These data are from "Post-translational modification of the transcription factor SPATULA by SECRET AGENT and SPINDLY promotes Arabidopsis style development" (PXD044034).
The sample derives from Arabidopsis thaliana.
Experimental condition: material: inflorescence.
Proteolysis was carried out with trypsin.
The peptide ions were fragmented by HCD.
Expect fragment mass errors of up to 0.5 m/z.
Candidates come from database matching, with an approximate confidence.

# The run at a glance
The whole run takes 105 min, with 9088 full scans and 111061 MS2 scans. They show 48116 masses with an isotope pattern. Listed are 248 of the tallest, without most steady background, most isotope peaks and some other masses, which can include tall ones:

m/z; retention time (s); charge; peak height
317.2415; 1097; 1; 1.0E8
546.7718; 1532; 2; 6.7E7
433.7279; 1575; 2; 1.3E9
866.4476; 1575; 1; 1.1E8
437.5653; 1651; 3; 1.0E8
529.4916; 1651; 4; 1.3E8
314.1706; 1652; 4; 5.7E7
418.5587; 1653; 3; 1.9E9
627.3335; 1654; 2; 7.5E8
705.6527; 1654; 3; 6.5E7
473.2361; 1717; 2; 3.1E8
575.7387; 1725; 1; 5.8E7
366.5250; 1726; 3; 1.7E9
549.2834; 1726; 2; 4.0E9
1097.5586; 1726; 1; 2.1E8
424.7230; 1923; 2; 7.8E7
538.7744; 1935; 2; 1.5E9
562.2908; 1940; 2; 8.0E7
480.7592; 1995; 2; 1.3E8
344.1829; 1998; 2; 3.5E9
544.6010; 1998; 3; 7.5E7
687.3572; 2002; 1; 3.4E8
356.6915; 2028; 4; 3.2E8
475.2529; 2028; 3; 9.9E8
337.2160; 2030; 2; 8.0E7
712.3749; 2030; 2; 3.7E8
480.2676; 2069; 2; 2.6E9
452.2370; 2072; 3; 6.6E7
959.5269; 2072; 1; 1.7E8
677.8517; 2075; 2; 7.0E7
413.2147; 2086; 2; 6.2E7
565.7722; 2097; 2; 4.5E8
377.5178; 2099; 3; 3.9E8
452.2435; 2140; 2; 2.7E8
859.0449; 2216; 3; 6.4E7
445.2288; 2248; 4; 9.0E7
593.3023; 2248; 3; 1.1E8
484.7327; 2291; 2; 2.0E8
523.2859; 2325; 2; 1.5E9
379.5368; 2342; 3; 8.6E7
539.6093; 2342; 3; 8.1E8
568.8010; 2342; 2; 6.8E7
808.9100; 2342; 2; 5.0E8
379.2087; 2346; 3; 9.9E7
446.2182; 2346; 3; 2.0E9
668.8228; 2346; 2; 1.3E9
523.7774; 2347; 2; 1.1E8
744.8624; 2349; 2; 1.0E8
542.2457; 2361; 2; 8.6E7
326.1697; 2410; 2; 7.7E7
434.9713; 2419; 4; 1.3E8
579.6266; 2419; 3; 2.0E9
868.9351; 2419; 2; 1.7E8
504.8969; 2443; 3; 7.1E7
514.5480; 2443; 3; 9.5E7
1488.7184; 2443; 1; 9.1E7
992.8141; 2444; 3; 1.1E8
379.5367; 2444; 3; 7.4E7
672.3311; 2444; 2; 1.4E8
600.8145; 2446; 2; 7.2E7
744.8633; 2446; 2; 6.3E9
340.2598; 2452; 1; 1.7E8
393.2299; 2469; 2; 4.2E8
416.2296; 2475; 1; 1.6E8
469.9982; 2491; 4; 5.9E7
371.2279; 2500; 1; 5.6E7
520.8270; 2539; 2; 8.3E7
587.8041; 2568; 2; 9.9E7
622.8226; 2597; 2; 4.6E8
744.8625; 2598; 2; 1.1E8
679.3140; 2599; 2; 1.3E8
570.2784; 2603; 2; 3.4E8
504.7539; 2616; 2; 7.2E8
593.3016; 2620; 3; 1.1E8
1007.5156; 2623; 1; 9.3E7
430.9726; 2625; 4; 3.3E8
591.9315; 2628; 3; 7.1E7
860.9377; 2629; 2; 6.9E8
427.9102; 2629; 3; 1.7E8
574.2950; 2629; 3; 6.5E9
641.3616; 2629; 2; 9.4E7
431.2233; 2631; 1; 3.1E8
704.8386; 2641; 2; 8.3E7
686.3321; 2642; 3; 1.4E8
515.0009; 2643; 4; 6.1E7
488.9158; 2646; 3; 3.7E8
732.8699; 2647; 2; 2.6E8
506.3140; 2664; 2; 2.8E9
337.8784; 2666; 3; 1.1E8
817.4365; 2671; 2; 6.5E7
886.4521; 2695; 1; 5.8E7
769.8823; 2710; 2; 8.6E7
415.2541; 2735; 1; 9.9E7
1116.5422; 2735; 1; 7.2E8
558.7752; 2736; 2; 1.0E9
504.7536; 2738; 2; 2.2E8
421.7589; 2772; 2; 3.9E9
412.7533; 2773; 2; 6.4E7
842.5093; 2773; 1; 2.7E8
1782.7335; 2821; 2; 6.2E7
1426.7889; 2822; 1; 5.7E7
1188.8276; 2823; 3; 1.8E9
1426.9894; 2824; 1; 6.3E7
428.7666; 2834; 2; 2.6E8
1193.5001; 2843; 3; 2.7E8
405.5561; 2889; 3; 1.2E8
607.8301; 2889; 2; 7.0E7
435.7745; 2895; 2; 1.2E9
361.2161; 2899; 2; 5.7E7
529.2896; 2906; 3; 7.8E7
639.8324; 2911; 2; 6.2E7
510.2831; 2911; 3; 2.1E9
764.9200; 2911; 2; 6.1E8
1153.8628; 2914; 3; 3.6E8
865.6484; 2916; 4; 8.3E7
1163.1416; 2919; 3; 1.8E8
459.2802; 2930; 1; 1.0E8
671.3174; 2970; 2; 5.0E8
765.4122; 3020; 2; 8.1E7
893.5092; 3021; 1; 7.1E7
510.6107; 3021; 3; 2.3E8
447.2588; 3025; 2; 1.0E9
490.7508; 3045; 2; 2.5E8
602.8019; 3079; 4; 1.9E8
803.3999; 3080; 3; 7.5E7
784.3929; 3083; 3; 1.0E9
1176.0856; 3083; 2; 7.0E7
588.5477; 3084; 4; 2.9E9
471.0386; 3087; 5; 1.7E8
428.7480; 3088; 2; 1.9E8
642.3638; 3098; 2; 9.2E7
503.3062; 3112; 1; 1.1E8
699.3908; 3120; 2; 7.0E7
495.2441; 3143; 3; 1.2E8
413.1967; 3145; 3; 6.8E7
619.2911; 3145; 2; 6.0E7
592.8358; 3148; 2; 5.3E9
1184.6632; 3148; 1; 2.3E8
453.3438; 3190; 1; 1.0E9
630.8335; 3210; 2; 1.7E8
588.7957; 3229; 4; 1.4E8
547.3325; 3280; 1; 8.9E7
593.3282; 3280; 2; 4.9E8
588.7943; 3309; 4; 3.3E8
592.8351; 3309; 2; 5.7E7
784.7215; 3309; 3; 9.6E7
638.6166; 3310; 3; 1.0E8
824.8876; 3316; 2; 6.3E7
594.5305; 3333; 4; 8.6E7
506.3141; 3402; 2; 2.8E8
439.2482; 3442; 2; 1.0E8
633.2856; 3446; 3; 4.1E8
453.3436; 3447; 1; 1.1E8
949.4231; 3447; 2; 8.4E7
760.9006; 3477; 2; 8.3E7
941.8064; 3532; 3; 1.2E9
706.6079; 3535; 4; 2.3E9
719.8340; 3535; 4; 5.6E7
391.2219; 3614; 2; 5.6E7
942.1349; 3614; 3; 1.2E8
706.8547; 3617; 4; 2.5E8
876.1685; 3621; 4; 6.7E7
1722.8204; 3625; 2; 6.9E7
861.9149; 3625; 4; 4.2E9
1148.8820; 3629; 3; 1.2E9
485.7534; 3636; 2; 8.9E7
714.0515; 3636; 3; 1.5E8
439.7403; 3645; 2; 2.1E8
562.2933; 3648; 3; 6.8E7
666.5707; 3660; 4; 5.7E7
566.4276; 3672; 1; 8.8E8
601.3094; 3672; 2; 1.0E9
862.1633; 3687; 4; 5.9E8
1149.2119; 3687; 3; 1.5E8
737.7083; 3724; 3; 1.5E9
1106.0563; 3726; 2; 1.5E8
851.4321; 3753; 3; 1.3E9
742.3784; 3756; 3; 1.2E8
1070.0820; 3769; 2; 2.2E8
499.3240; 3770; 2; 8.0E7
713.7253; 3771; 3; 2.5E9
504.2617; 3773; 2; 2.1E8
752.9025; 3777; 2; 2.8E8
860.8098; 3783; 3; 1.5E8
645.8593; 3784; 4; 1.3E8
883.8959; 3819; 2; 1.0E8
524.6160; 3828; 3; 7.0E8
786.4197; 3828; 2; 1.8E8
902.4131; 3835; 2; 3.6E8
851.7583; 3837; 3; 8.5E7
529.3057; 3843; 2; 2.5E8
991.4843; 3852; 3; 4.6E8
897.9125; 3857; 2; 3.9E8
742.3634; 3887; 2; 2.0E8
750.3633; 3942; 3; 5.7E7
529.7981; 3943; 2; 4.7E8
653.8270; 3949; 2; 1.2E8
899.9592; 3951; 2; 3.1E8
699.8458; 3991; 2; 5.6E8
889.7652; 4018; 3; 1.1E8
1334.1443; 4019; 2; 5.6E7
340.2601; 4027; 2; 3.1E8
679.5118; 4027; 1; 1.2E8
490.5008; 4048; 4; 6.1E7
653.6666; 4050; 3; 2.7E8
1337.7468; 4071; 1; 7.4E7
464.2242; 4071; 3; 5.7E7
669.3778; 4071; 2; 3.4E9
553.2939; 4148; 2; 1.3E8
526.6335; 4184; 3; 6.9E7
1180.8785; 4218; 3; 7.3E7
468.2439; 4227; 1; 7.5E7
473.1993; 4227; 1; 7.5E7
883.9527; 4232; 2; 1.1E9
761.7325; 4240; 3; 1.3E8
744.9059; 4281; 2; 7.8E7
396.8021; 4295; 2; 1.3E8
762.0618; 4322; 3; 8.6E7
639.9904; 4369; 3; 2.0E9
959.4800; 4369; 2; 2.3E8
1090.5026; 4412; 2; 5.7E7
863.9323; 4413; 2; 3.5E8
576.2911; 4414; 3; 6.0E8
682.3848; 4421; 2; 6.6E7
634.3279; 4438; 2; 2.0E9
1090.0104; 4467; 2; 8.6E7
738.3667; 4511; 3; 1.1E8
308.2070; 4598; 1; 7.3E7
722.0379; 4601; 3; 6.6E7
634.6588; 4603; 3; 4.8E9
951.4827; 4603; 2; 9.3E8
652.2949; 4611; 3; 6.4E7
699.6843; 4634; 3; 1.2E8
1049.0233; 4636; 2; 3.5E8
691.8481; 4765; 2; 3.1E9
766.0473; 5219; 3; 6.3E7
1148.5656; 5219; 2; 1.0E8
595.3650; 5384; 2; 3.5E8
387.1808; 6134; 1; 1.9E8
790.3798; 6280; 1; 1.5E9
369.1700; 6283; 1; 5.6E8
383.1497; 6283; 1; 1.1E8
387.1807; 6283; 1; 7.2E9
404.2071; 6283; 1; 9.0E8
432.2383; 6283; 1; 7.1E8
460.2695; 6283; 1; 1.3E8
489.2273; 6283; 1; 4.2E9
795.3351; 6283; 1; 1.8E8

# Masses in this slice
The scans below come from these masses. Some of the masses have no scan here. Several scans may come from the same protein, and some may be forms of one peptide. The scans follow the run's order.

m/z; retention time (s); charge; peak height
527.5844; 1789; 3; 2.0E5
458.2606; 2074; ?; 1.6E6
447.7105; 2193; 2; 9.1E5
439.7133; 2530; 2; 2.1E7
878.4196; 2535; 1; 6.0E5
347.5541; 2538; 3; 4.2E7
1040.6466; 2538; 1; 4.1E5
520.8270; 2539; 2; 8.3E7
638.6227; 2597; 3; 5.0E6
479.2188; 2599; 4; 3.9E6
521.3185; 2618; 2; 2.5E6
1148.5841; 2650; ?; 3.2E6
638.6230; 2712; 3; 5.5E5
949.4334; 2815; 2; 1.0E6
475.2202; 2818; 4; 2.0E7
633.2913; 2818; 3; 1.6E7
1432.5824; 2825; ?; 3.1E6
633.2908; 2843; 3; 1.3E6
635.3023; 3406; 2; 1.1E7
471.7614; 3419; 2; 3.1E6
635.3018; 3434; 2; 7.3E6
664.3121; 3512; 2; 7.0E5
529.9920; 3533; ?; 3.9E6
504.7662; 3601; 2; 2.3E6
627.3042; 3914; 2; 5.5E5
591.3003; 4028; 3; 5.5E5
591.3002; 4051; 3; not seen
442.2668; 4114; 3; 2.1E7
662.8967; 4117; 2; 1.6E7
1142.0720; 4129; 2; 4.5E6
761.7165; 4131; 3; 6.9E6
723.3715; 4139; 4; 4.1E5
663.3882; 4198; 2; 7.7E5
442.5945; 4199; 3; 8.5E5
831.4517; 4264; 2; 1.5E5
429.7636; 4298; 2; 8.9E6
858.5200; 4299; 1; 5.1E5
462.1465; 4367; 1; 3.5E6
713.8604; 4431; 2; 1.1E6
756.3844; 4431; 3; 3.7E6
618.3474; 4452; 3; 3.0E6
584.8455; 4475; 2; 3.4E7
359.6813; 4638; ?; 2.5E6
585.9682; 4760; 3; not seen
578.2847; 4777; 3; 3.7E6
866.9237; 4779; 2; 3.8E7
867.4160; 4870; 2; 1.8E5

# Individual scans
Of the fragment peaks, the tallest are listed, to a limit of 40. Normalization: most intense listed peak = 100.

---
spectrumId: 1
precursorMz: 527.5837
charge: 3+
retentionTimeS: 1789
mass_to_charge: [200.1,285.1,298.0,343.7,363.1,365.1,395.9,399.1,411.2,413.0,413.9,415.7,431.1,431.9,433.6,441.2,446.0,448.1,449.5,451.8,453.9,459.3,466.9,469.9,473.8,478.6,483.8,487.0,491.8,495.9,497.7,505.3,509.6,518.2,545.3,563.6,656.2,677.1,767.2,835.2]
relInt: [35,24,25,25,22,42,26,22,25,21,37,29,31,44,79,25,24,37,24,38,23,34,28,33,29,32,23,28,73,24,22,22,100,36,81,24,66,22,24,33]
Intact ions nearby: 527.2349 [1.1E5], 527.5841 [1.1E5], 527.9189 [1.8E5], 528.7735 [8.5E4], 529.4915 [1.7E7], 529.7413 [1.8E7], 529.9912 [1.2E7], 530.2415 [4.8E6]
Ion assignments: 200.1 [a2] | 365.1 [b3] | 399.1 [b7++] | 431.1 [y3] | 656.2 [y5] | 677.1 [y11++]
Likeliest peptide: NLHC[Carbamidomethyl]SGQQPQHFK
Confidence: 65%
Alternative assignments: nothing close

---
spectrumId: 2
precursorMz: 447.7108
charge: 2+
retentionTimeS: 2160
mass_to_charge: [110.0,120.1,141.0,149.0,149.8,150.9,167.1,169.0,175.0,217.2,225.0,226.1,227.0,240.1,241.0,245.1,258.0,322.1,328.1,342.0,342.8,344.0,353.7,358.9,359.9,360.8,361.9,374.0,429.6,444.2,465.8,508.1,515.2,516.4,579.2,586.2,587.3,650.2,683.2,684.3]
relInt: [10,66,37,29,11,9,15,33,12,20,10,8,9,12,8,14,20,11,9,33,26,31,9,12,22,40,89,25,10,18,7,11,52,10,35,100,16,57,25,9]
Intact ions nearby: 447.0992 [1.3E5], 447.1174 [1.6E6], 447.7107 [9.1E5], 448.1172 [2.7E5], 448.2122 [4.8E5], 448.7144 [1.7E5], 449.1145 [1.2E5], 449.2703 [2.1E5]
Ion assignments: 175.0 [y1] | 217.2 [a2] | 227.0 [b2-H2O] | 245.1 [b2] | 322.1 [y2] | 374.0 [y7++] | 444.2 [b5] | 508.1 [y4] | 579.2 [y5] | 650.2 [y6]
Likeliest peptide: FPAAGEM[Oxidation]R
Confidence: 99%
Alternative assignments: nothing close

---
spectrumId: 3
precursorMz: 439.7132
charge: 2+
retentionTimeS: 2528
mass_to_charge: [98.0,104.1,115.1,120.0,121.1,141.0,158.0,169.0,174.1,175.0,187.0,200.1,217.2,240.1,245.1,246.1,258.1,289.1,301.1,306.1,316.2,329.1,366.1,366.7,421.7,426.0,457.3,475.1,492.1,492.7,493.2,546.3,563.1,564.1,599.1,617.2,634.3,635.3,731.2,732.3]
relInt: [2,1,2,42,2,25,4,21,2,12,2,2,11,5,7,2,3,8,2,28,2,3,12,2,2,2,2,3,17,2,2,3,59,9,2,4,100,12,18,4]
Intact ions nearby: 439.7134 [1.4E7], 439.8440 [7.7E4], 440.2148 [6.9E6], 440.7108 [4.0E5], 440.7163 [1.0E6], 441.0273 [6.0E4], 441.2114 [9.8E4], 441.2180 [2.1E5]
Compared with scan 2, this peptide measures about 16.00 Da lighter. Shared peaks include that scan's b2 and y1. Moved by the same mass, divided by the ion's charge: that scan's y2 to 306.1, y4 to 492.1, y5 to 563.1, y6 to 634.3, y7++ to 366.1.
Ion assignments: 158.0 [y1-NH3] | 175.0 [y1] | 217.2 [a2] | 245.1 [b2] | 289.1 [y2-NH3] | 306.1 [y2] | 366.1 [y7++] | 475.1 [y4-NH3] | 492.1 [y4] | 546.3 [y5-NH3] | 563.1 [y5] | 564.1 [y5 M+1] | 617.2 [y6-NH3] | 634.3 [y6] | 635.3 [y6 M+1] | 731.2 [y7] | 732.3 [y7 M+1]
Likeliest peptide: FPAAGEMR
Confidence: 99%
Alternative assignments: nothing close

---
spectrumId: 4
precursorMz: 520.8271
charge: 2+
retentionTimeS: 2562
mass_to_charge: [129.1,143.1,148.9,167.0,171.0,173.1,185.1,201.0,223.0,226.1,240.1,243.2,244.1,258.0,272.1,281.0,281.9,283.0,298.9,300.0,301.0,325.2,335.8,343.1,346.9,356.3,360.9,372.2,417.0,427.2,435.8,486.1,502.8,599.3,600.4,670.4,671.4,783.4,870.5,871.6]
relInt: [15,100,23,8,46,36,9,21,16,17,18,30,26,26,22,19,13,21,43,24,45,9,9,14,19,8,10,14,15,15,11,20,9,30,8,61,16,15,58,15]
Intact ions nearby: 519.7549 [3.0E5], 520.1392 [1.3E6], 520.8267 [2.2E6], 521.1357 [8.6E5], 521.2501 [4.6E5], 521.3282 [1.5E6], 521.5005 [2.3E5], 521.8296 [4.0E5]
Ion assignments: 129.1 [y1-H2O] | 143.1 [a2] | 171.0 [b2] | 226.1 [y2-H2O] | 240.1 [b3-H2O] | 244.1 [y2] | 258.0 [b3] | 335.8 [y6++] | 343.1 [a4] | 372.2 [y3] | 435.8 [y8++] | 486.1 [y4] | 599.3 [y5] | 600.4 [y5 M+1] | 670.4 [y6] | 671.4 [y6 M+1] | 783.4 [y7] | 870.5 [y8] | 871.6 [y8 M+1]
Likeliest peptide: AVSLALNKPK
Confidence: 99%
Alternative assignments: nothing close

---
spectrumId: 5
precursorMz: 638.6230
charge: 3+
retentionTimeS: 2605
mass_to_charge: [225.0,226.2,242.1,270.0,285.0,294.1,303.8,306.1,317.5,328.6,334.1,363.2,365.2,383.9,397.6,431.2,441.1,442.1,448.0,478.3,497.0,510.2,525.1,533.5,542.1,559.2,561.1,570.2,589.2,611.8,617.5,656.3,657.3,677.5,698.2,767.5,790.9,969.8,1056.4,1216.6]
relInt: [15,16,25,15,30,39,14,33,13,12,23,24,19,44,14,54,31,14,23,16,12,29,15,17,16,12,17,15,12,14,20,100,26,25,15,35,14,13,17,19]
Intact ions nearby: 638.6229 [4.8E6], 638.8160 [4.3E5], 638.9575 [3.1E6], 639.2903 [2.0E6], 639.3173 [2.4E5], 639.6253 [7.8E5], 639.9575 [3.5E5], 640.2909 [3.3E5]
Ion assignments: 294.1 [y2] | 306.1 [a2] | 328.6 [y5++] | 334.1 [b2] | 431.2 [y3] | 448.0 [b3] | 559.2 [y4] | 561.1 [b4] | 656.3 [y5] | 657.3 [y5 M+1] | 677.5 [y11++] | 698.2 [b5] | 790.9 [y13++] | 1056.4 [y9] | 1216.6 [y10]
Likeliest peptide: M[Oxidation]WNLHC[Carbamidomethyl]SGQQPQHFK
Confidence: 98%
Alternative assignments: nothing close

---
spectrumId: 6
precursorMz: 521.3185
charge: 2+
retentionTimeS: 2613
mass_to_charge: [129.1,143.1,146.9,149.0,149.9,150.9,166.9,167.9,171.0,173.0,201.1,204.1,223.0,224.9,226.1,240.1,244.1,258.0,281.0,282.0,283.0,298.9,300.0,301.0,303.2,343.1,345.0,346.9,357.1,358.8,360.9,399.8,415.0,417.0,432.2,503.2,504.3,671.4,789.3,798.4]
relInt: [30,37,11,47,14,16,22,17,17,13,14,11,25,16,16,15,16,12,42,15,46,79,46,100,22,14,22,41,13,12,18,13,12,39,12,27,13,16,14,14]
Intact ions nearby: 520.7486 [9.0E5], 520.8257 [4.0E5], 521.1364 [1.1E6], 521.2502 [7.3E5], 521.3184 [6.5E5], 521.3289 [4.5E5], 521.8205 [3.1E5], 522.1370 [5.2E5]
Compared with scan 4, the neutral mass is about 0.98 Da heavier. Shared peaks include scan 4's b2, b3 and y2.
Ion assignments: 129.1 [y1-H2O] | 143.1 [a2] | 146.9 [y1] | 171.0 [b2] | 226.1 [y2-H2O] | 240.1 [b3-H2O] | 244.1 [y2] | 258.0 [b3] | 301.0 [y5++] | 343.1 [a4] | 671.4 [y6] | 798.4 [b8]
Likeliest peptide: AVSLALN[Deamidated]KPK
Confidence: 70%
Alternative assignments: nothing close

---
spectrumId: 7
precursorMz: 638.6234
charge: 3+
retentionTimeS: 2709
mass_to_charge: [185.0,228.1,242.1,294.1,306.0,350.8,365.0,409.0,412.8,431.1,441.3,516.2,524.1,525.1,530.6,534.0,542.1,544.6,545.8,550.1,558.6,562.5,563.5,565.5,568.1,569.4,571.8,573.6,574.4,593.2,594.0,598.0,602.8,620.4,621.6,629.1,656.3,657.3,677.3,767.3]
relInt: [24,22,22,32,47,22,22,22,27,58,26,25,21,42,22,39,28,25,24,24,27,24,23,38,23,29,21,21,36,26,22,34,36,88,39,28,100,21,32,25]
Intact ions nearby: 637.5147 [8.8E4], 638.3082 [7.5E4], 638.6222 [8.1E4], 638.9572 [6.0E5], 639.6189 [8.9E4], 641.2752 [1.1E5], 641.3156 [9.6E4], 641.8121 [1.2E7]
Ion assignments: 294.1 [y2] | 306.0 [a2] | 431.1 [y3] | 542.1 [y4-NH3] | 565.5 [b9++] | 656.3 [y5] | 657.3 [y5 M+1] | 677.3 [y11++] | 767.3 [y6-NH3]
Likeliest peptide: M[Oxidation]WNLHC[Carbamidomethyl]SGQQPQHFK
Confidence: 40%
Alternative assignments: nothing close

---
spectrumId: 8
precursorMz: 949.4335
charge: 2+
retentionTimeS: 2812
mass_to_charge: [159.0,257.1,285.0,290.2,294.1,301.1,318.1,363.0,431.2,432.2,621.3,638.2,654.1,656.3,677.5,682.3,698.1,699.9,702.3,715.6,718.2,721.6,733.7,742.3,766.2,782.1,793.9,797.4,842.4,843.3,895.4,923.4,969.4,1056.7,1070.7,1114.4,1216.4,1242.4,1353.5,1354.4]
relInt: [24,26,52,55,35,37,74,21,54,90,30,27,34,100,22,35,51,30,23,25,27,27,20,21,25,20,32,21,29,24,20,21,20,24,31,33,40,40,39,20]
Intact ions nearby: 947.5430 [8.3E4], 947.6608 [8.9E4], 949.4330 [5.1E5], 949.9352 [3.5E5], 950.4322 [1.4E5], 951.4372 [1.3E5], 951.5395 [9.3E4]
Against scan 5, the neutral mass is about 15.99 Da lighter. Recurring here: scan 5's y2, y3, y5, y10 and y11++. Moved by the same mass: that scan's b2 to 318.1, b3 to 432.2, b5 to 682.3.
Ion assignments: 159.0 [imm. W] | 290.2 [a2] | 294.1 [y2] | 318.1 [b2] | 431.2 [y3] | 432.2 [b3] | 638.2 [y5-H2O] | 656.3 [y5] | 677.5 [y11++] | 682.3 [b5] | 733.7 [y12++] | 842.4 [b6] | 895.4 [y7-NH3] | 969.4 [y8] | 1114.4 [b9] | 1216.4 [y10] | 1242.4 [b10] | 1353.5 [y11] | 1354.4 [y11 M+1]
Likeliest peptide: MWNLHC[Carbamidomethyl]SGQQPQHFK
Confidence: 99%
Alternative assignments: nothing close

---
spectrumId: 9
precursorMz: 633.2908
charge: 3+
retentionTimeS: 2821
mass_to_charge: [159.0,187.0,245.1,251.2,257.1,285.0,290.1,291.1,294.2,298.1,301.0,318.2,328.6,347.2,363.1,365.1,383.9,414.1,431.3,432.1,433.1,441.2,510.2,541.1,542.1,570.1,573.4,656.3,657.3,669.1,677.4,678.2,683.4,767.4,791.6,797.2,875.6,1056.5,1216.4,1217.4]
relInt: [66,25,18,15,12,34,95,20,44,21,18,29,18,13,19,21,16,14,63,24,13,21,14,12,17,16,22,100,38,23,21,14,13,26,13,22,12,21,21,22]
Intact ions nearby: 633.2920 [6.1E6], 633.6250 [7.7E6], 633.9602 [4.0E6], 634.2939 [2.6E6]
Same neutral mass as scan 8, in a different charge state and at about the same time. Recurring here: scan 8's b2, y2, y3, y5, y10 and y11++.
Ion assignments: 159.0 [imm. W] | 290.1 [a2] | 294.2 [y2] | 318.2 [b2] | 414.1 [b3-H2O or y3-NH3] | 431.3 [y3] | 656.3 [y5] | 657.3 [y5 M+1] | 677.4 [y11++] | 767.4 [y6-NH3] | 1056.5 [y9] | 1216.4 [y10]
Likeliest peptide: MWNLHC[Carbamidomethyl]SGQQPQHFK
Confidence: 99%
Alternative assignments: nothing close

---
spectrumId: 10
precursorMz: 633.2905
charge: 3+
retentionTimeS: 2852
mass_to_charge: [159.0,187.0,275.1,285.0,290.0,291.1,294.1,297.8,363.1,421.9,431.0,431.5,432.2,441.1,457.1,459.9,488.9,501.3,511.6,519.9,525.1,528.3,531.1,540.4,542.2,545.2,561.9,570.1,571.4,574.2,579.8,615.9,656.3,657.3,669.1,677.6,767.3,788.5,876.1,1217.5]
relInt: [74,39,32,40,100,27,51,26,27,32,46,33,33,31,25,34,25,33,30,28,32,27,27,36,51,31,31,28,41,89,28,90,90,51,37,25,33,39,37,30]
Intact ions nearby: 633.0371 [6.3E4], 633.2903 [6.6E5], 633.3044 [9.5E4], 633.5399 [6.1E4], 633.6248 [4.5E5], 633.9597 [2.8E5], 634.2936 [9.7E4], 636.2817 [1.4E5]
Same precursor as scan 9. Recurring here: scan 9's y2, y3, y5 and y11++.
Ion assignments: 159.0 [imm. W] | 290.0 [a2] | 294.1 [y2] | 421.9 [b6++] | 431.0 [y3] | 457.1 [y7++] | 519.9 [y9-H2O++] | 528.3 [b4-NH3] | 545.2 [b4] | 656.3 [y5] | 657.3 [y5 M+1] | 677.6 [y11++]
Likeliest peptide: MWNLHC[Carbamidomethyl]SGQQPQHFK
Confidence: 98%
Alternative assignments: nothing close

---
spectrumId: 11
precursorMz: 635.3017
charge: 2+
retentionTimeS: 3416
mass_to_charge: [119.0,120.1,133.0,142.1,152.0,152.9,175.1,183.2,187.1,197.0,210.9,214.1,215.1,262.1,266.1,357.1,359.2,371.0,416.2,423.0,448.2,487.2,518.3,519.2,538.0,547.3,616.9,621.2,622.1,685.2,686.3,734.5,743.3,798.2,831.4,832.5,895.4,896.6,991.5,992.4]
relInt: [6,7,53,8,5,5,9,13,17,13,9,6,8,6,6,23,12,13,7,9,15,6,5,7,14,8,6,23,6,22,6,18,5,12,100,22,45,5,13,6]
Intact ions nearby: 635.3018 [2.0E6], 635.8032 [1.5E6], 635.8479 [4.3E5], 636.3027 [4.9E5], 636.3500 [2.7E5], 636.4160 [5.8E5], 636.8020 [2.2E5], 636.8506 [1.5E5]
Ion assignments: 120.1 [imm. F] | 175.1 [y1] | 187.1 [a2] | 197.0 [b2-H2O] | 215.1 [b2] | 357.1 [b3-H2O] | 423.0 [y3] | 448.2 [y7++] | 519.2 [y8-H2O++] | 538.0 [y4] | 685.2 [y5] | 686.3 [y5 M+1] | 798.2 [y6] | 895.4 [y7]
Likeliest peptide: LTC[Carbamidomethyl]PLFDTM[Oxidation]R
Confidence: 99%
Alternative assignments: nothing close

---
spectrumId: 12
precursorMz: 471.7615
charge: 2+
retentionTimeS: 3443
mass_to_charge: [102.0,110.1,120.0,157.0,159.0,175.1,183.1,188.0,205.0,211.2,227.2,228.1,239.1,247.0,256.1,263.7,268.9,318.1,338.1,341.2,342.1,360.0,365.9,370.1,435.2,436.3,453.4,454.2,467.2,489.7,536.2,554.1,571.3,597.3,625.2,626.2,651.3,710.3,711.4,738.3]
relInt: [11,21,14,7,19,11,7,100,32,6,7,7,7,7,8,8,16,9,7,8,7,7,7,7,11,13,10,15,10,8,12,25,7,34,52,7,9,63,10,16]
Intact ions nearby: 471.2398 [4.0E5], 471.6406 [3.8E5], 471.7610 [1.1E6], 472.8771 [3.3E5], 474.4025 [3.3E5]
Ion assignments: 159.0 [imm. W] | 188.0 [y1-NH3] | 205.0 [y1] | 228.1 [a2] | 239.1 [b2-NH3] | 256.1 [b2] | 318.1 [y2] | 467.2 [b4] | 536.2 [b5-H2O] | 554.1 [b5] | 597.3 [a6] | 625.2 [b6] | 626.2 [b6 M+1] | 710.3 [a7] | 738.3 [b7]
Likeliest peptide: RVPNSALW
Confidence: 99%
Alternative assignments: nothing close

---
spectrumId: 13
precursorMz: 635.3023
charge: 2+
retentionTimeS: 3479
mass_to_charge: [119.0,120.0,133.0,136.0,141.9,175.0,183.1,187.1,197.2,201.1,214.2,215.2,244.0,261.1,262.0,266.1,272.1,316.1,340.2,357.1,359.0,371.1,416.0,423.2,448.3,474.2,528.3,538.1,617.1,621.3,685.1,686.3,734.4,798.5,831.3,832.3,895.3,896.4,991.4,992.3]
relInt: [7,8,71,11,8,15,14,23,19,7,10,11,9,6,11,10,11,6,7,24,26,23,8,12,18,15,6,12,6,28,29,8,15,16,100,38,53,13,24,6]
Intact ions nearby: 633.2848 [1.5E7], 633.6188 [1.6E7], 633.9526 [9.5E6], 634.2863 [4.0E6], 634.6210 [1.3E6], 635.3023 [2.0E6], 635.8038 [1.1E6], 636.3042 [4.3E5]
The same precursor as scan 11. The peaks in common include scan 11's b2, y1, y3, y4, y5, y7 and y7++.
Ion assignments: 120.0 [imm. F] | 175.0 [y1] | 187.1 [a2] | 197.2 [b2-H2O] | 215.2 [b2] | 357.1 [b3-H2O] | 423.2 [y3] | 448.3 [y7++] | 528.3 [y8++] | 538.1 [y4] | 685.1 [y5] | 686.3 [y5 M+1] | 895.3 [y7] | 896.4 [y7 M+1]
Likeliest peptide: LTC[Carbamidomethyl]PLFDTM[Oxidation]R
Confidence: 99%
Alternative assignments: nothing close

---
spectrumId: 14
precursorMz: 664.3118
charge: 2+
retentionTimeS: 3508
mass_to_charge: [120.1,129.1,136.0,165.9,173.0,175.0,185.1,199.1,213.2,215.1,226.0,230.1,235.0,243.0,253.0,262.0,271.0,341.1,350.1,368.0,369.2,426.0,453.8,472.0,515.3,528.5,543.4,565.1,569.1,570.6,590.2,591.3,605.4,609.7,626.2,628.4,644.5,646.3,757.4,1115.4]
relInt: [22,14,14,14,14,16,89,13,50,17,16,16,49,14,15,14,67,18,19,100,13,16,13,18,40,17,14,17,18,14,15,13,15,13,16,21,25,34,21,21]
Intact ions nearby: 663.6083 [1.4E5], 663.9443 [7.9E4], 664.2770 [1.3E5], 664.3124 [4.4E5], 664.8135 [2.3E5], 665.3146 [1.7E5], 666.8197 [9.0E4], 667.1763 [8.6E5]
Ion assignments: 120.1 [imm. F] | 185.1 [a2] | 213.2 [b2] | 253.0 [y2-H2O] | 271.0 [y2] | 350.1 [y3-H2O] | 368.0 [y3] | 369.2 [y3 M+1] | 515.3 [y4] | 626.2 [y5-H2O] | 644.5 [y5] | 757.4 [y6] | 1115.4 [y9]
Likeliest peptide: VLENDLEFPHD
Confidence: 99%
Alternative assignments: nothing close

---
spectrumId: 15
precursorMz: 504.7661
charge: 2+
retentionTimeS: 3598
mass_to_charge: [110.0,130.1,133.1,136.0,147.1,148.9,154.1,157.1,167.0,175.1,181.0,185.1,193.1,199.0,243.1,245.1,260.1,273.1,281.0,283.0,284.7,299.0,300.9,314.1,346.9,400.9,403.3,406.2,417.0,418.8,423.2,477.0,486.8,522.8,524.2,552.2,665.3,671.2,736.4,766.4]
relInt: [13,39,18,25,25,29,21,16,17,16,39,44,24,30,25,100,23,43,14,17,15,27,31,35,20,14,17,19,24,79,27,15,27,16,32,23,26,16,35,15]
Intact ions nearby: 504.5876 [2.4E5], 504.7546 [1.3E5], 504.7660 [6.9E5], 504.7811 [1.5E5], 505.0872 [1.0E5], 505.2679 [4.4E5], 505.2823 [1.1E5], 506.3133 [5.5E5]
Ion assignments: 136.0 [imm. Y] | 147.1 [y1] | 243.1 [y2-NH3] | 245.1 [b2] | 260.1 [y2] | 406.2 [y3-NH3] | 423.2 [y3] | 552.2 [y4] | 665.3 [y5]
Likeliest peptide: DEVIEYLK
Confidence: 99%
Alternative assignments: nothing close

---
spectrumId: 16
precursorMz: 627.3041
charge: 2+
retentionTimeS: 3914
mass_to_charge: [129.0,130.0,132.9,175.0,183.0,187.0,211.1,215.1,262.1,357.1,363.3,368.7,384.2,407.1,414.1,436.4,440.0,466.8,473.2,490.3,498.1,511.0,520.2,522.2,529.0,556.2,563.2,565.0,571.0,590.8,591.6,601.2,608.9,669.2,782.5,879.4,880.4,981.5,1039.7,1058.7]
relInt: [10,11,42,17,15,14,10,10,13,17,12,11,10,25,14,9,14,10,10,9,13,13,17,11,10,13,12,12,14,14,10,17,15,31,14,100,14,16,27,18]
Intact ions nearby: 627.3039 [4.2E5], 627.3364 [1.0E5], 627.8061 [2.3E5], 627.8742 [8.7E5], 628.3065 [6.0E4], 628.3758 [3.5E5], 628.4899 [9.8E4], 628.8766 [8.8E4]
Against scan 11, the neutral mass is about 16.00 Da lighter. Recurring here: that scan's b2 and y1. Moved by the same mass: scan 11's y3 to 407.1, y4 to 522.2, y5 to 669.2, y6 to 782.5, y7 to 879.4.
Ion assignments: 175.0 [y1] | 187.0 [a2] | 215.1 [b2] | 357.1 [b3-H2O] | 407.1 [y3] | 520.2 [y8++] | 522.2 [y4] | 571.0 [y9++] | 669.2 [y5] | 782.5 [y6] | 879.4 [y7] | 880.4 [y7 M+1] | 1039.7 [y8]
Likeliest peptide: LTC[Carbamidomethyl]PLFDTMR
Confidence: 99%
Alternative assignments: nothing close

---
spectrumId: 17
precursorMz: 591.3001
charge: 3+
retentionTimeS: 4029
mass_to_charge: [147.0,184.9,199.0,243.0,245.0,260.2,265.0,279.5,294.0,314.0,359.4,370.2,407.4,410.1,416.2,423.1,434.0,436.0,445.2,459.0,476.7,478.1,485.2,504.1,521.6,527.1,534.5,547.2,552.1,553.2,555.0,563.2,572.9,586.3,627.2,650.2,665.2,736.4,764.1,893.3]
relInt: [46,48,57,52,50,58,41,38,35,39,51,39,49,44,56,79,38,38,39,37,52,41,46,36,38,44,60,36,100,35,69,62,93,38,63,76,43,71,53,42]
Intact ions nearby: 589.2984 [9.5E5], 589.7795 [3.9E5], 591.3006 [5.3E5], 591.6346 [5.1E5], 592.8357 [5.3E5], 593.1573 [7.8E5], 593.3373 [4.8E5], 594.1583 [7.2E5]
Ion assignments: 147.0 [y1] | 260.2 [y2] | 423.1 [y3] | 504.1 [b9++] | 552.1 [y4] | 553.2 [y4 M+1] | 650.2 [b6] | 665.2 [y5] | 893.3 [y7]
Likeliest peptide: TDKASM[Oxidation]LDEVIEYLK picked at isotope +1
Confidence: 99%
Alternative assignments: nothing close

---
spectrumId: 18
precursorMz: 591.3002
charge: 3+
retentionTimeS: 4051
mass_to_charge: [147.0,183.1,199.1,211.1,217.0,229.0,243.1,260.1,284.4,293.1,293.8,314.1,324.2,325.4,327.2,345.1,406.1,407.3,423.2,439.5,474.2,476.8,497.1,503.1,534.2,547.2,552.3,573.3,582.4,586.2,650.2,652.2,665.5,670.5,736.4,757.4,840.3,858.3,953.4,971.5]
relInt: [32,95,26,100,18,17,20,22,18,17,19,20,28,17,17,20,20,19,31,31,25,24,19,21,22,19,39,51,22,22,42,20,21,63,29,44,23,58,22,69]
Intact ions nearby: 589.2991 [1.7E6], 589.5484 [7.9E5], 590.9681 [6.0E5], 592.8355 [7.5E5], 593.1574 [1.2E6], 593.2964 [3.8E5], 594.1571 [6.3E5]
Ion assignments: 147.0 [y1] | 217.0 [b2] | 243.1 [y2-NH3 or b5-H2O++] | 260.1 [y2] | 345.1 [b3] | 406.1 [y3-NH3] | 423.2 [y3] | 439.5 [b8++] | 503.1 [b5] | 534.2 [y4-H2O] | 552.3 [y4] | 650.2 [b6] | 665.5 [y5]
Likeliest peptide: TDKASM[Oxidation]LDEVIEYLK picked at isotope +1
Confidence: 99%
Alternative assignments: nothing close

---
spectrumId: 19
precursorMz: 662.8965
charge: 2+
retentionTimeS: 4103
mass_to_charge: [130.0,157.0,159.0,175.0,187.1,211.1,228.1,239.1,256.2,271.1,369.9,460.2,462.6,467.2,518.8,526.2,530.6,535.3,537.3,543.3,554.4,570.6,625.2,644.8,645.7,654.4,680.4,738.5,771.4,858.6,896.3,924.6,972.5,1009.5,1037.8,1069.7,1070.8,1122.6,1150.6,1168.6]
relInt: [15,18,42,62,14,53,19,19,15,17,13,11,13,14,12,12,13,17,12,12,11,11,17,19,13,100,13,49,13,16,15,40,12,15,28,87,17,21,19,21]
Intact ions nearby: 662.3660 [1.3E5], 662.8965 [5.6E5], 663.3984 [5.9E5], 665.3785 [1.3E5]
Compared with scan 12, this peptide measures about 382.27 Da heavier. Shared peaks include that scan's b2, b4, b5, b6 and b7.
Ion assignments: 157.0 [y1-H2O] | 159.0 [imm. W] | 175.0 [y1] | 228.1 [a2] | 239.1 [b2-NH3] | 256.2 [b2] | 271.1 [y2-NH3] | 369.9 [b7++] | 467.2 [b4] | 535.3 [y9++] | 537.3 [b5-NH3] | 554.4 [b5] | 625.2 [b6] | 738.5 [b7] | 771.4 [y6] | 858.6 [y7] | 924.6 [b8] | 972.5 [y8] | 1009.5 [a9] | 1037.8 [b9] | 1069.7 [y9] | 1070.8 [y9 M+1] | 1122.6 [a10] | 1150.6 [b10] | 1168.6 [y10]
Likeliest peptide: RVPNSALWLLR
Confidence: 99%
Alternative assignments: nothing close

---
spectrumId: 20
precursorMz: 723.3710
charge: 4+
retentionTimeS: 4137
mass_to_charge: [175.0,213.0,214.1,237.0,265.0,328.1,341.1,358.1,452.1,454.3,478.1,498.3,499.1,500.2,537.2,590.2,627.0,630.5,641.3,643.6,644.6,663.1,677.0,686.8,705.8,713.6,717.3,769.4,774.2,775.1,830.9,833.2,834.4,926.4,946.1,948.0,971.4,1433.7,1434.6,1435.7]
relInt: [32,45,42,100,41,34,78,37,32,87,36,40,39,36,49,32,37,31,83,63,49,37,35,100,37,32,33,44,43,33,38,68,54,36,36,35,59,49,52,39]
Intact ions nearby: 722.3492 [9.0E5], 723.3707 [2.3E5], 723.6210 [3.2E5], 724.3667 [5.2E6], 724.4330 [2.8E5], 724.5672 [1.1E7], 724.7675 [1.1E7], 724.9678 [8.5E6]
Ion assignments: 175.0 [y1] | 213.0 [y3++] | 237.0 [a2] | 265.0 [b2] | 478.1 [b5] | 641.3 [y5] | 663.1 [b7] | 717.3 [y12++] | 769.4 [y6] | 774.2 [y13++] | 830.9 [y14++] | 971.4 [y8] | 1433.7 [y12] | 1434.6 [y12 M+1]
Likeliest peptide: TYAAAQGVQPDQIIFTDVAMKSEHIR picked at isotope +1
Confidence: 90%
Alternative assignments: nothing close

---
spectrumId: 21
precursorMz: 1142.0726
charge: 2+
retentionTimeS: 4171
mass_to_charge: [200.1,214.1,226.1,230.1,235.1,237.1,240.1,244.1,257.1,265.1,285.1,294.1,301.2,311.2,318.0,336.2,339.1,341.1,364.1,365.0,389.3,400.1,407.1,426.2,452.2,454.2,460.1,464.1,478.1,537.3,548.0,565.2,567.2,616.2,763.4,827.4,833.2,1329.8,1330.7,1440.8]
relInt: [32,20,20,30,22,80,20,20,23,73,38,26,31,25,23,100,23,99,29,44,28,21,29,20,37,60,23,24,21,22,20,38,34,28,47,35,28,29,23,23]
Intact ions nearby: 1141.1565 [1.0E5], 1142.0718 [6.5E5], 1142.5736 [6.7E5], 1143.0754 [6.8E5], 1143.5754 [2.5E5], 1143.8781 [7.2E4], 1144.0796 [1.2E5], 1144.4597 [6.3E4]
Ion assignments: 237.1 [a2] | 265.1 [b2] | 294.1 [y2] | 318.0 [b3-H2O] | 336.2 [b3] | 365.0 [y3] | 389.3 [b4-H2O] | 407.1 [b4] | 460.1 [b5-H2O] | 464.1 [y4] | 478.1 [b5] | 827.4 [y7]
Likeliest peptide: TYAAAQGVQPDQIIFTDVAM[Oxidation]K
Confidence: 90%
Alternative assignments: nothing close

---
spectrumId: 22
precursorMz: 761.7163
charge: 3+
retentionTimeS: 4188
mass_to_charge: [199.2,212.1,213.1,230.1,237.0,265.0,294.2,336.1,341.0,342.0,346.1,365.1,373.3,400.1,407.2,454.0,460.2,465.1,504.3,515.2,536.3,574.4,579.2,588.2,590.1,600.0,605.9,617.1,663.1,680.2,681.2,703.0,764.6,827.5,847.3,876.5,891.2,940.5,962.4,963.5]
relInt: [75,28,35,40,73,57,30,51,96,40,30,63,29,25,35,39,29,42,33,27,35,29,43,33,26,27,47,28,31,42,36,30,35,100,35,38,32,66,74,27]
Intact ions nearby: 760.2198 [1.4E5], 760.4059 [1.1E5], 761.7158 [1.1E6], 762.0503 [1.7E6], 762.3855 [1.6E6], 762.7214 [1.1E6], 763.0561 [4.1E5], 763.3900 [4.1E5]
Same neutral mass as scan 21, in a different charge state and at about the same time. Recurring here: that scan's b2, b3, b4, y2, y3 and y7.
Ion assignments: 237.0 [a2] | 265.0 [b2] | 294.2 [y2] | 336.1 [b3] | 365.1 [y3] | 407.2 [b4] | 460.2 [b5-H2O] | 579.2 [y5] | 680.2 [y6] | 827.5 [y7] | 940.5 [y8]
Likeliest peptide: TYAAAQGVQPDQIIFTDVAM[Oxidation]K
Confidence: 99%
Alternative assignments: nothing close

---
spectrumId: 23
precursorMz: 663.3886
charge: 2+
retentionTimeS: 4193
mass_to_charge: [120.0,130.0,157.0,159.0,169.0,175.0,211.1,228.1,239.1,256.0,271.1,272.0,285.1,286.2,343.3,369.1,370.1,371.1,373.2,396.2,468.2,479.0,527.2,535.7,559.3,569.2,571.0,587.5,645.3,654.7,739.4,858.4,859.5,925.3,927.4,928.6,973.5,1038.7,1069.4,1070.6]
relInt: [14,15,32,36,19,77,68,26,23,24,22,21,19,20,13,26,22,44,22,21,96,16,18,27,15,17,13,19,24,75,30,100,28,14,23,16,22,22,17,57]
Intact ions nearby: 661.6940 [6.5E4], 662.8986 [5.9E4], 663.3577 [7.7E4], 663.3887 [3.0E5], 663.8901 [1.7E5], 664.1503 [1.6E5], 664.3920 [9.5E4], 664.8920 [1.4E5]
Relative to scan 19, this peptide measures about 0.98 Da heavier. Shared peaks include scan 19's b2, y1, y7 and y9++.
Ion assignments: 157.0 [y1-H2O] | 159.0 [imm. W] | 175.0 [y1] | 228.1 [a2] | 239.1 [b2-NH3] | 256.0 [b2] | 271.1 [y2-NH3] | 468.2 [b4] | 535.7 [y9++] | 569.2 [y4-H2O] | 587.5 [y4] | 654.7 [precursor-H2O++] | 739.4 [b7] | 858.4 [y7] | 859.5 [y7 M+1] | 925.3 [b8] | 973.5 [y8] | 1038.7 [b9] | 1070.6 [y9]
Likeliest peptide: RVPN[Deamidated]SALWLLR
Confidence: 98%
Alternative assignments: nothing close

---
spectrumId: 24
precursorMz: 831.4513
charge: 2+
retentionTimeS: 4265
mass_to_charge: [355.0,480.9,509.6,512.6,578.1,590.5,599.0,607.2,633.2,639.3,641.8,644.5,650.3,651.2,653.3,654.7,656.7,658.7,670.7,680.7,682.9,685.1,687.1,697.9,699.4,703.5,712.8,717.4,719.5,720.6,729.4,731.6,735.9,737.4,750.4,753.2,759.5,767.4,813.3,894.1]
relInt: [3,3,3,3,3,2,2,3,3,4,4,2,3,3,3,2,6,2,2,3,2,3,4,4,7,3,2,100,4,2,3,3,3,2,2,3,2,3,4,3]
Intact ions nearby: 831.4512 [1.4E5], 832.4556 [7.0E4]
Ion assignments: no ion series assigned
Likeliest peptide: no confident match

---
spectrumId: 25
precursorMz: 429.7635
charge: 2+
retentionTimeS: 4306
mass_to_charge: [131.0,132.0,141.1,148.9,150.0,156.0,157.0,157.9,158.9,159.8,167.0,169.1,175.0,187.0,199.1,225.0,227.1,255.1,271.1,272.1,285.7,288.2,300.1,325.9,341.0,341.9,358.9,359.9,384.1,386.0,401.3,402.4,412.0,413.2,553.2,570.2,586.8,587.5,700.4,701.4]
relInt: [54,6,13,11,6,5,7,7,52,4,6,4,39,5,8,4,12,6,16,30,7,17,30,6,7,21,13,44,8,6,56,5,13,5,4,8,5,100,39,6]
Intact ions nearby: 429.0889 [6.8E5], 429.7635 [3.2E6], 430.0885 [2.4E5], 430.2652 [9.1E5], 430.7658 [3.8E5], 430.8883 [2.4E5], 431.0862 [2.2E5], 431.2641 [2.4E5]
Against scan 23, this peptide measures about 467.25 Da lighter. Shared peaks include that scan's y1 and y4. Moved by the same mass: that scan's b7 to 272.1 (b3 here).
Ion assignments: 131.0 [a2] | 141.1 [b2-H2O] | 157.0 [y1-H2O] | 175.0 [y1] | 271.1 [y2-NH3] | 272.1 [b3] | 288.2 [y2] | 384.1 [y3-NH3] | 401.3 [y3] | 402.4 [y3 M+1] | 553.2 [b5-H2O] | 587.5 [y4] | 700.4 [y5] | 701.4 [y5 M+1]
Likeliest peptide: SALWLLR
Confidence: 99%
Alternative assignments: nothing close

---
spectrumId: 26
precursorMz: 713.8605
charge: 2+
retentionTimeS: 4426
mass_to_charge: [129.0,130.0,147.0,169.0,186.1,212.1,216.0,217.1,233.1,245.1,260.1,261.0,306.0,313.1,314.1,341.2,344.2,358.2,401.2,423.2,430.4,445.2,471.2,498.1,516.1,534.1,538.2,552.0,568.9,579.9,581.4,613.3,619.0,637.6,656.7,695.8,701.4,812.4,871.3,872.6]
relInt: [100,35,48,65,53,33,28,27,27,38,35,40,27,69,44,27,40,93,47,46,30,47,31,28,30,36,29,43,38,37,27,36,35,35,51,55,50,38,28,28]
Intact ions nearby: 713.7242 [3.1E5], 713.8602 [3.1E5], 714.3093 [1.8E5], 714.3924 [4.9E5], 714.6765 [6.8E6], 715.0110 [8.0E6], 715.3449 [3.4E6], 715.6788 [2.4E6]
Against scan 15, this peptide measures about 418.19 Da heavier. Shared peaks include that scan's y1, y2, y3 and y4.
Ion assignments: 129.0 [y1-H2O] | 147.0 [y1] | 260.1 [y2] | 306.0 [b3] | 423.2 [y3] | 516.1 [b5-H2O] | 534.1 [b5] | 552.0 [y4]
Likeliest peptide: ASM[Oxidation]LDEVIEYLK
Confidence: 99%
Alternative assignments: nothing close

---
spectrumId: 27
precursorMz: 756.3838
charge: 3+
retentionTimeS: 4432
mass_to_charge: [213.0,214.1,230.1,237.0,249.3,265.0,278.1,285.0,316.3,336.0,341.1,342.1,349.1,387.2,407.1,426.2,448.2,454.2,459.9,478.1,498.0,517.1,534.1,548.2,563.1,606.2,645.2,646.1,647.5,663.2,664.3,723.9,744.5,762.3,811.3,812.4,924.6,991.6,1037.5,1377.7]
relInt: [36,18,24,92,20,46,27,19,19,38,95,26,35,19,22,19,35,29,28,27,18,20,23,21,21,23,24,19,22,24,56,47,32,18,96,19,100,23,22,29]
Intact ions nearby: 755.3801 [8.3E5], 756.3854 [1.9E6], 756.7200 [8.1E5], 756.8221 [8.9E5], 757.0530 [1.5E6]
Against scan 22, the neutral mass is about 16.00 Da lighter. The peaks in common include scan 22's b2, b3 and b4. Moved by the same mass: that scan's y2 to 278.1, y3 to 349.1, y5 to 563.1, y6 to 664.3, y7 to 811.3.
Ion assignments: 237.0 [a2] | 265.0 [b2] | 278.1 [y2] | 336.0 [b3] | 349.1 [y3] | 407.1 [b4] | 448.2 [y4] | 478.1 [b5] | 563.1 [y5] | 606.2 [b6] | 645.2 [b7-H2O] | 663.2 [b7] | 664.3 [y6] | 744.5 [y13-H2O++] | 762.3 [b8] | 811.3 [y7] | 812.4 [y7 M+1] | 1037.5 [y9] | 1377.7 [y12]
Likeliest peptide: TYAAAQGVQPDQIIFTDVAMK
Confidence: 99%
Alternative assignments: nothing close

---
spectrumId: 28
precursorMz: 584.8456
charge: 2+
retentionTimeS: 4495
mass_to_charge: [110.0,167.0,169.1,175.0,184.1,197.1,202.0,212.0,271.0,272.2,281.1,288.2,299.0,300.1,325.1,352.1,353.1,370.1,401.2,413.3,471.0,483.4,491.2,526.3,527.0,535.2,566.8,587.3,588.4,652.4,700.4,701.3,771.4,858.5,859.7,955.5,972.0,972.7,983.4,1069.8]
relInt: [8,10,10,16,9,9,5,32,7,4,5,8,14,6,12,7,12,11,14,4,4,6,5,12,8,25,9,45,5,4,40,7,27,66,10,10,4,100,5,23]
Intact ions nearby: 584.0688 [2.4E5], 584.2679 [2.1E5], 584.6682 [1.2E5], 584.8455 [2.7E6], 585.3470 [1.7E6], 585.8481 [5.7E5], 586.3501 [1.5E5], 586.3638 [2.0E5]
Compared with scan 19, the neutral mass is about 156.10 Da lighter. Shared peaks include scan 19's y1, y6, y7, y8 and y9++.
Ion assignments: 169.1 [a2] | 175.0 [y1] | 197.1 [b2] | 271.0 [y2-NH3] | 288.2 [y2] | 370.1 [a4] | 401.2 [y3] | 526.3 [y9-H2O++] | 535.2 [y9++] | 587.3 [y4] | 588.4 [y4 M+1] | 700.4 [y5] | 701.3 [y5 M+1] | 771.4 [y6] | 858.5 [y7] | 859.7 [y7 M+1] | 955.5 [y8-NH3] | 972.7 [y8]
Likeliest peptide: VPNSALWLLR
Confidence: 99%
Alternative assignments: nothing close

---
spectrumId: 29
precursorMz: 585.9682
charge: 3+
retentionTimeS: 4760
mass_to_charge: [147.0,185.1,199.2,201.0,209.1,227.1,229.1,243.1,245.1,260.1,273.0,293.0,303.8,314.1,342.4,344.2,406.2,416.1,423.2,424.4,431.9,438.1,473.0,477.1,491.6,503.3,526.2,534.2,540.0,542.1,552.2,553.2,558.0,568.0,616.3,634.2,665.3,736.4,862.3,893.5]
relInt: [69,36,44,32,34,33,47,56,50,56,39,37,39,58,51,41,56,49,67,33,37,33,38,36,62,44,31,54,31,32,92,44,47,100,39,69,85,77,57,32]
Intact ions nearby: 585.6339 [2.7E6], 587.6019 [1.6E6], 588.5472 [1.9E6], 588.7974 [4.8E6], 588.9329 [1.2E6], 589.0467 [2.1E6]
Ion assignments: 147.0 [y1] | 260.1 [y2] | 416.1 [b4] | 423.2 [y3] | 431.9 [b8++] | 552.2 [y4] | 553.2 [y4 M+1] | 634.2 [b6] | 665.3 [y5] | 862.3 [b8] | 893.5 [y7]
Likeliest peptide: TDKASMLDEVIEYLK picked at isotope +1
Confidence: 99%
Alternative assignments: nothing close

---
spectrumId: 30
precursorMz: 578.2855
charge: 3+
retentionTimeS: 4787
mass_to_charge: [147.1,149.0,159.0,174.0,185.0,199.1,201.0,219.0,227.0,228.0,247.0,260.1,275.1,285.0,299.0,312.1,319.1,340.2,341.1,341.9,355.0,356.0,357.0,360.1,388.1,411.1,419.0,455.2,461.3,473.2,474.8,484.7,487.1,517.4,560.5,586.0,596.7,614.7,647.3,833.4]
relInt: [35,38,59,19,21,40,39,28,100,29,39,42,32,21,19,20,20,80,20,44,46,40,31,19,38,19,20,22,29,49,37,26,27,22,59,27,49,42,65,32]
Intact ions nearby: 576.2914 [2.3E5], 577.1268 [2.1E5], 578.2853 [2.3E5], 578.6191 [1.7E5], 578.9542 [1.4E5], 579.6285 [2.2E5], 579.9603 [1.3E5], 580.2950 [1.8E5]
Ion assignments: 147.1 [y1] | 159.0 [imm. W] | 219.0 [a2] | 247.0 [b2] | 260.1 [y2] | 455.2 [b4-H2O] | 473.2 [b4] | 487.1 [y4] | 614.7 [b10-H2O++] | 647.3 [y5] | 833.4 [y6]
Likeliest peptide: MDPEIVNTWC[Carbamidomethyl]NILK
Confidence: 99%
Alternative assignments: nothing close

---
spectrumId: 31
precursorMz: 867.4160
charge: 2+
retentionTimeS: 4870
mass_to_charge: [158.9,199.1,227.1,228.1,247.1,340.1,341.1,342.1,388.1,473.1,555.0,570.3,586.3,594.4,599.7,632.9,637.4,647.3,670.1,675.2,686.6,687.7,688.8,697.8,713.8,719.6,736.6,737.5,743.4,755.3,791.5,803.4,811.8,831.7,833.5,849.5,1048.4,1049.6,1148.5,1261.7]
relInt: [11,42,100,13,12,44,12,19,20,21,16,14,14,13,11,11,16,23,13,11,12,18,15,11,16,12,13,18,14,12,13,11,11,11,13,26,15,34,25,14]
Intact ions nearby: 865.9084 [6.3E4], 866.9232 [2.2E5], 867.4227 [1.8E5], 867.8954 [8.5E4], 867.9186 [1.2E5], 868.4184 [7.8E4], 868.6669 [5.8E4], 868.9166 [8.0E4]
Against scan 30, the neutral mass is about 0.98 Da heavier. The peaks in common include that scan's b2, b4, y5 and y6.
Ion assignments: 158.9 [imm. W] | 247.1 [b2] | 473.1 [b4] | 586.3 [b5] | 647.3 [y5] | 833.5 [y6] | 1049.6 [y8] | 1148.5 [y9] | 1261.7 [y10]
Likeliest peptide: MDPEIVN[Deamidated]TWC[Carbamidomethyl]NILK
Confidence: 85%
Alternative assignments: nothing close

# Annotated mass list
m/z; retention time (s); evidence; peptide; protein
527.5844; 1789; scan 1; NLHC[Carbamidomethyl]SGQQPQHFK (uncertain); SEC, if the peptide is right
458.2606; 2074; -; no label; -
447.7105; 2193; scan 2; FPAAGEM[Oxidation]R; SEC
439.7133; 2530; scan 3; FPAAGEMR; SEC
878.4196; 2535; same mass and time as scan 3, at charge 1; FPAAGEMR; SEC
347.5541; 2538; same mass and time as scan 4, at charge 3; AVSLALNKPK; SEC
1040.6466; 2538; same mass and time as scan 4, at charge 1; AVSLALNKPK; SEC
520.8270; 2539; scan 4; AVSLALNKPK; SEC
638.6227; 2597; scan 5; M[Oxidation]WNLHC[Carbamidomethyl]SGQQPQHFK; SEC
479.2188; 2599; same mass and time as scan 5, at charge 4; M[Oxidation]WNLHC[Carbamidomethyl]SGQQPQHFK; SEC
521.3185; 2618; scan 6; AVSLALN[Deamidated]KPK (uncertain); SEC, if the peptide is right
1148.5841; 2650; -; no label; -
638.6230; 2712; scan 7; M[Oxidation]WNLHC[Carbamidomethyl]SGQQPQHFK (only a guess); SEC, if the peptide is right
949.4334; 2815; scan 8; MWNLHC[Carbamidomethyl]SGQQPQHFK; SEC
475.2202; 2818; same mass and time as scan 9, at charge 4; MWNLHC[Carbamidomethyl]SGQQPQHFK; SEC
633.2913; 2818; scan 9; MWNLHC[Carbamidomethyl]SGQQPQHFK; SEC
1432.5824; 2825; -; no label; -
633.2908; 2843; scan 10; MWNLHC[Carbamidomethyl]SGQQPQHFK; SEC
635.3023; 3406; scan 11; LTC[Carbamidomethyl]PLFDTM[Oxidation]R; SEC
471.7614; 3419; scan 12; RVPNSALW; SEC
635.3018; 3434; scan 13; LTC[Carbamidomethyl]PLFDTM[Oxidation]R; SEC
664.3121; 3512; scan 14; VLENDLEFPHD; SEC
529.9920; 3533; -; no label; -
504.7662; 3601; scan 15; DEVIEYLK; UNE10
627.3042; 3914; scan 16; LTC[Carbamidomethyl]PLFDTMR; SEC
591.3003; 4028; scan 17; TDKASM[Oxidation]LDEVIEYLK picked at isotope +1; UNE10
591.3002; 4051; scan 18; TDKASM[Oxidation]LDEVIEYLK picked at isotope +1; UNE10
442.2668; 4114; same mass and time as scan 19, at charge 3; RVPNSALWLLR; SEC
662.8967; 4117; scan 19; RVPNSALWLLR; SEC
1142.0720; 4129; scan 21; TYAAAQGVQPDQIIFTDVAM[Oxidation]K; SEC
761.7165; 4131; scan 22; TYAAAQGVQPDQIIFTDVAM[Oxidation]K; SEC
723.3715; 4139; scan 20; TYAAAQGVQPDQIIFTDVAMKSEHIR picked at isotope +1; SEC
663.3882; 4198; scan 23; RVPN[Deamidated]SALWLLR; SEC
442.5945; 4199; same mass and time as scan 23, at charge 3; RVPN[Deamidated]SALWLLR; SEC
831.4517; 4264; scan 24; no label; -
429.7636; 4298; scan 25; SALWLLR; SEC
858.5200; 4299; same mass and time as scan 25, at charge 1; SALWLLR; SEC
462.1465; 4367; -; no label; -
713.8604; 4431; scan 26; ASM[Oxidation]LDEVIEYLK; UNE10
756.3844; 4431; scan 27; TYAAAQGVQPDQIIFTDVAMK; SEC
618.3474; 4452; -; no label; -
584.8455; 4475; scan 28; VPNSALWLLR; SEC
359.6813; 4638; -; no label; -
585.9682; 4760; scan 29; TDKASMLDEVIEYLK picked at isotope +1; UNE10
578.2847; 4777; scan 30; MDPEIVNTWC[Carbamidomethyl]NILK; SEC
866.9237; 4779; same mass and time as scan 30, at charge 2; MDPEIVNTWC[Carbamidomethyl]NILK; SEC
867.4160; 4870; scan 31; MDPEIVN[Deamidated]TWC[Carbamidomethyl]NILK; SEC

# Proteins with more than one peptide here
- Scans 2, 3, 4, 5, 8, 9, 10, 11, 12, 13, 14, 16, 19, 20, 21, 22, 23, 25, 27, 28, 30 and 31: 12 peptides of Probable UDP-N-acetylglucosamine--peptide N-acetylglucosaminyltransferase SEC (SEC, Q9M8Y0). These scans cover residues 780-812, 815-840, 908-917, 930-939 and 951-976 of its 977 residues. Scans 1, 6 and 7 may belong here too.
- Scans 15, 17, 18, 26 and 29: 3 peptides of Transcription factor UNE10 (UNE10, Q8GZ38). These scans cover residues 246-260 of its 399 residues.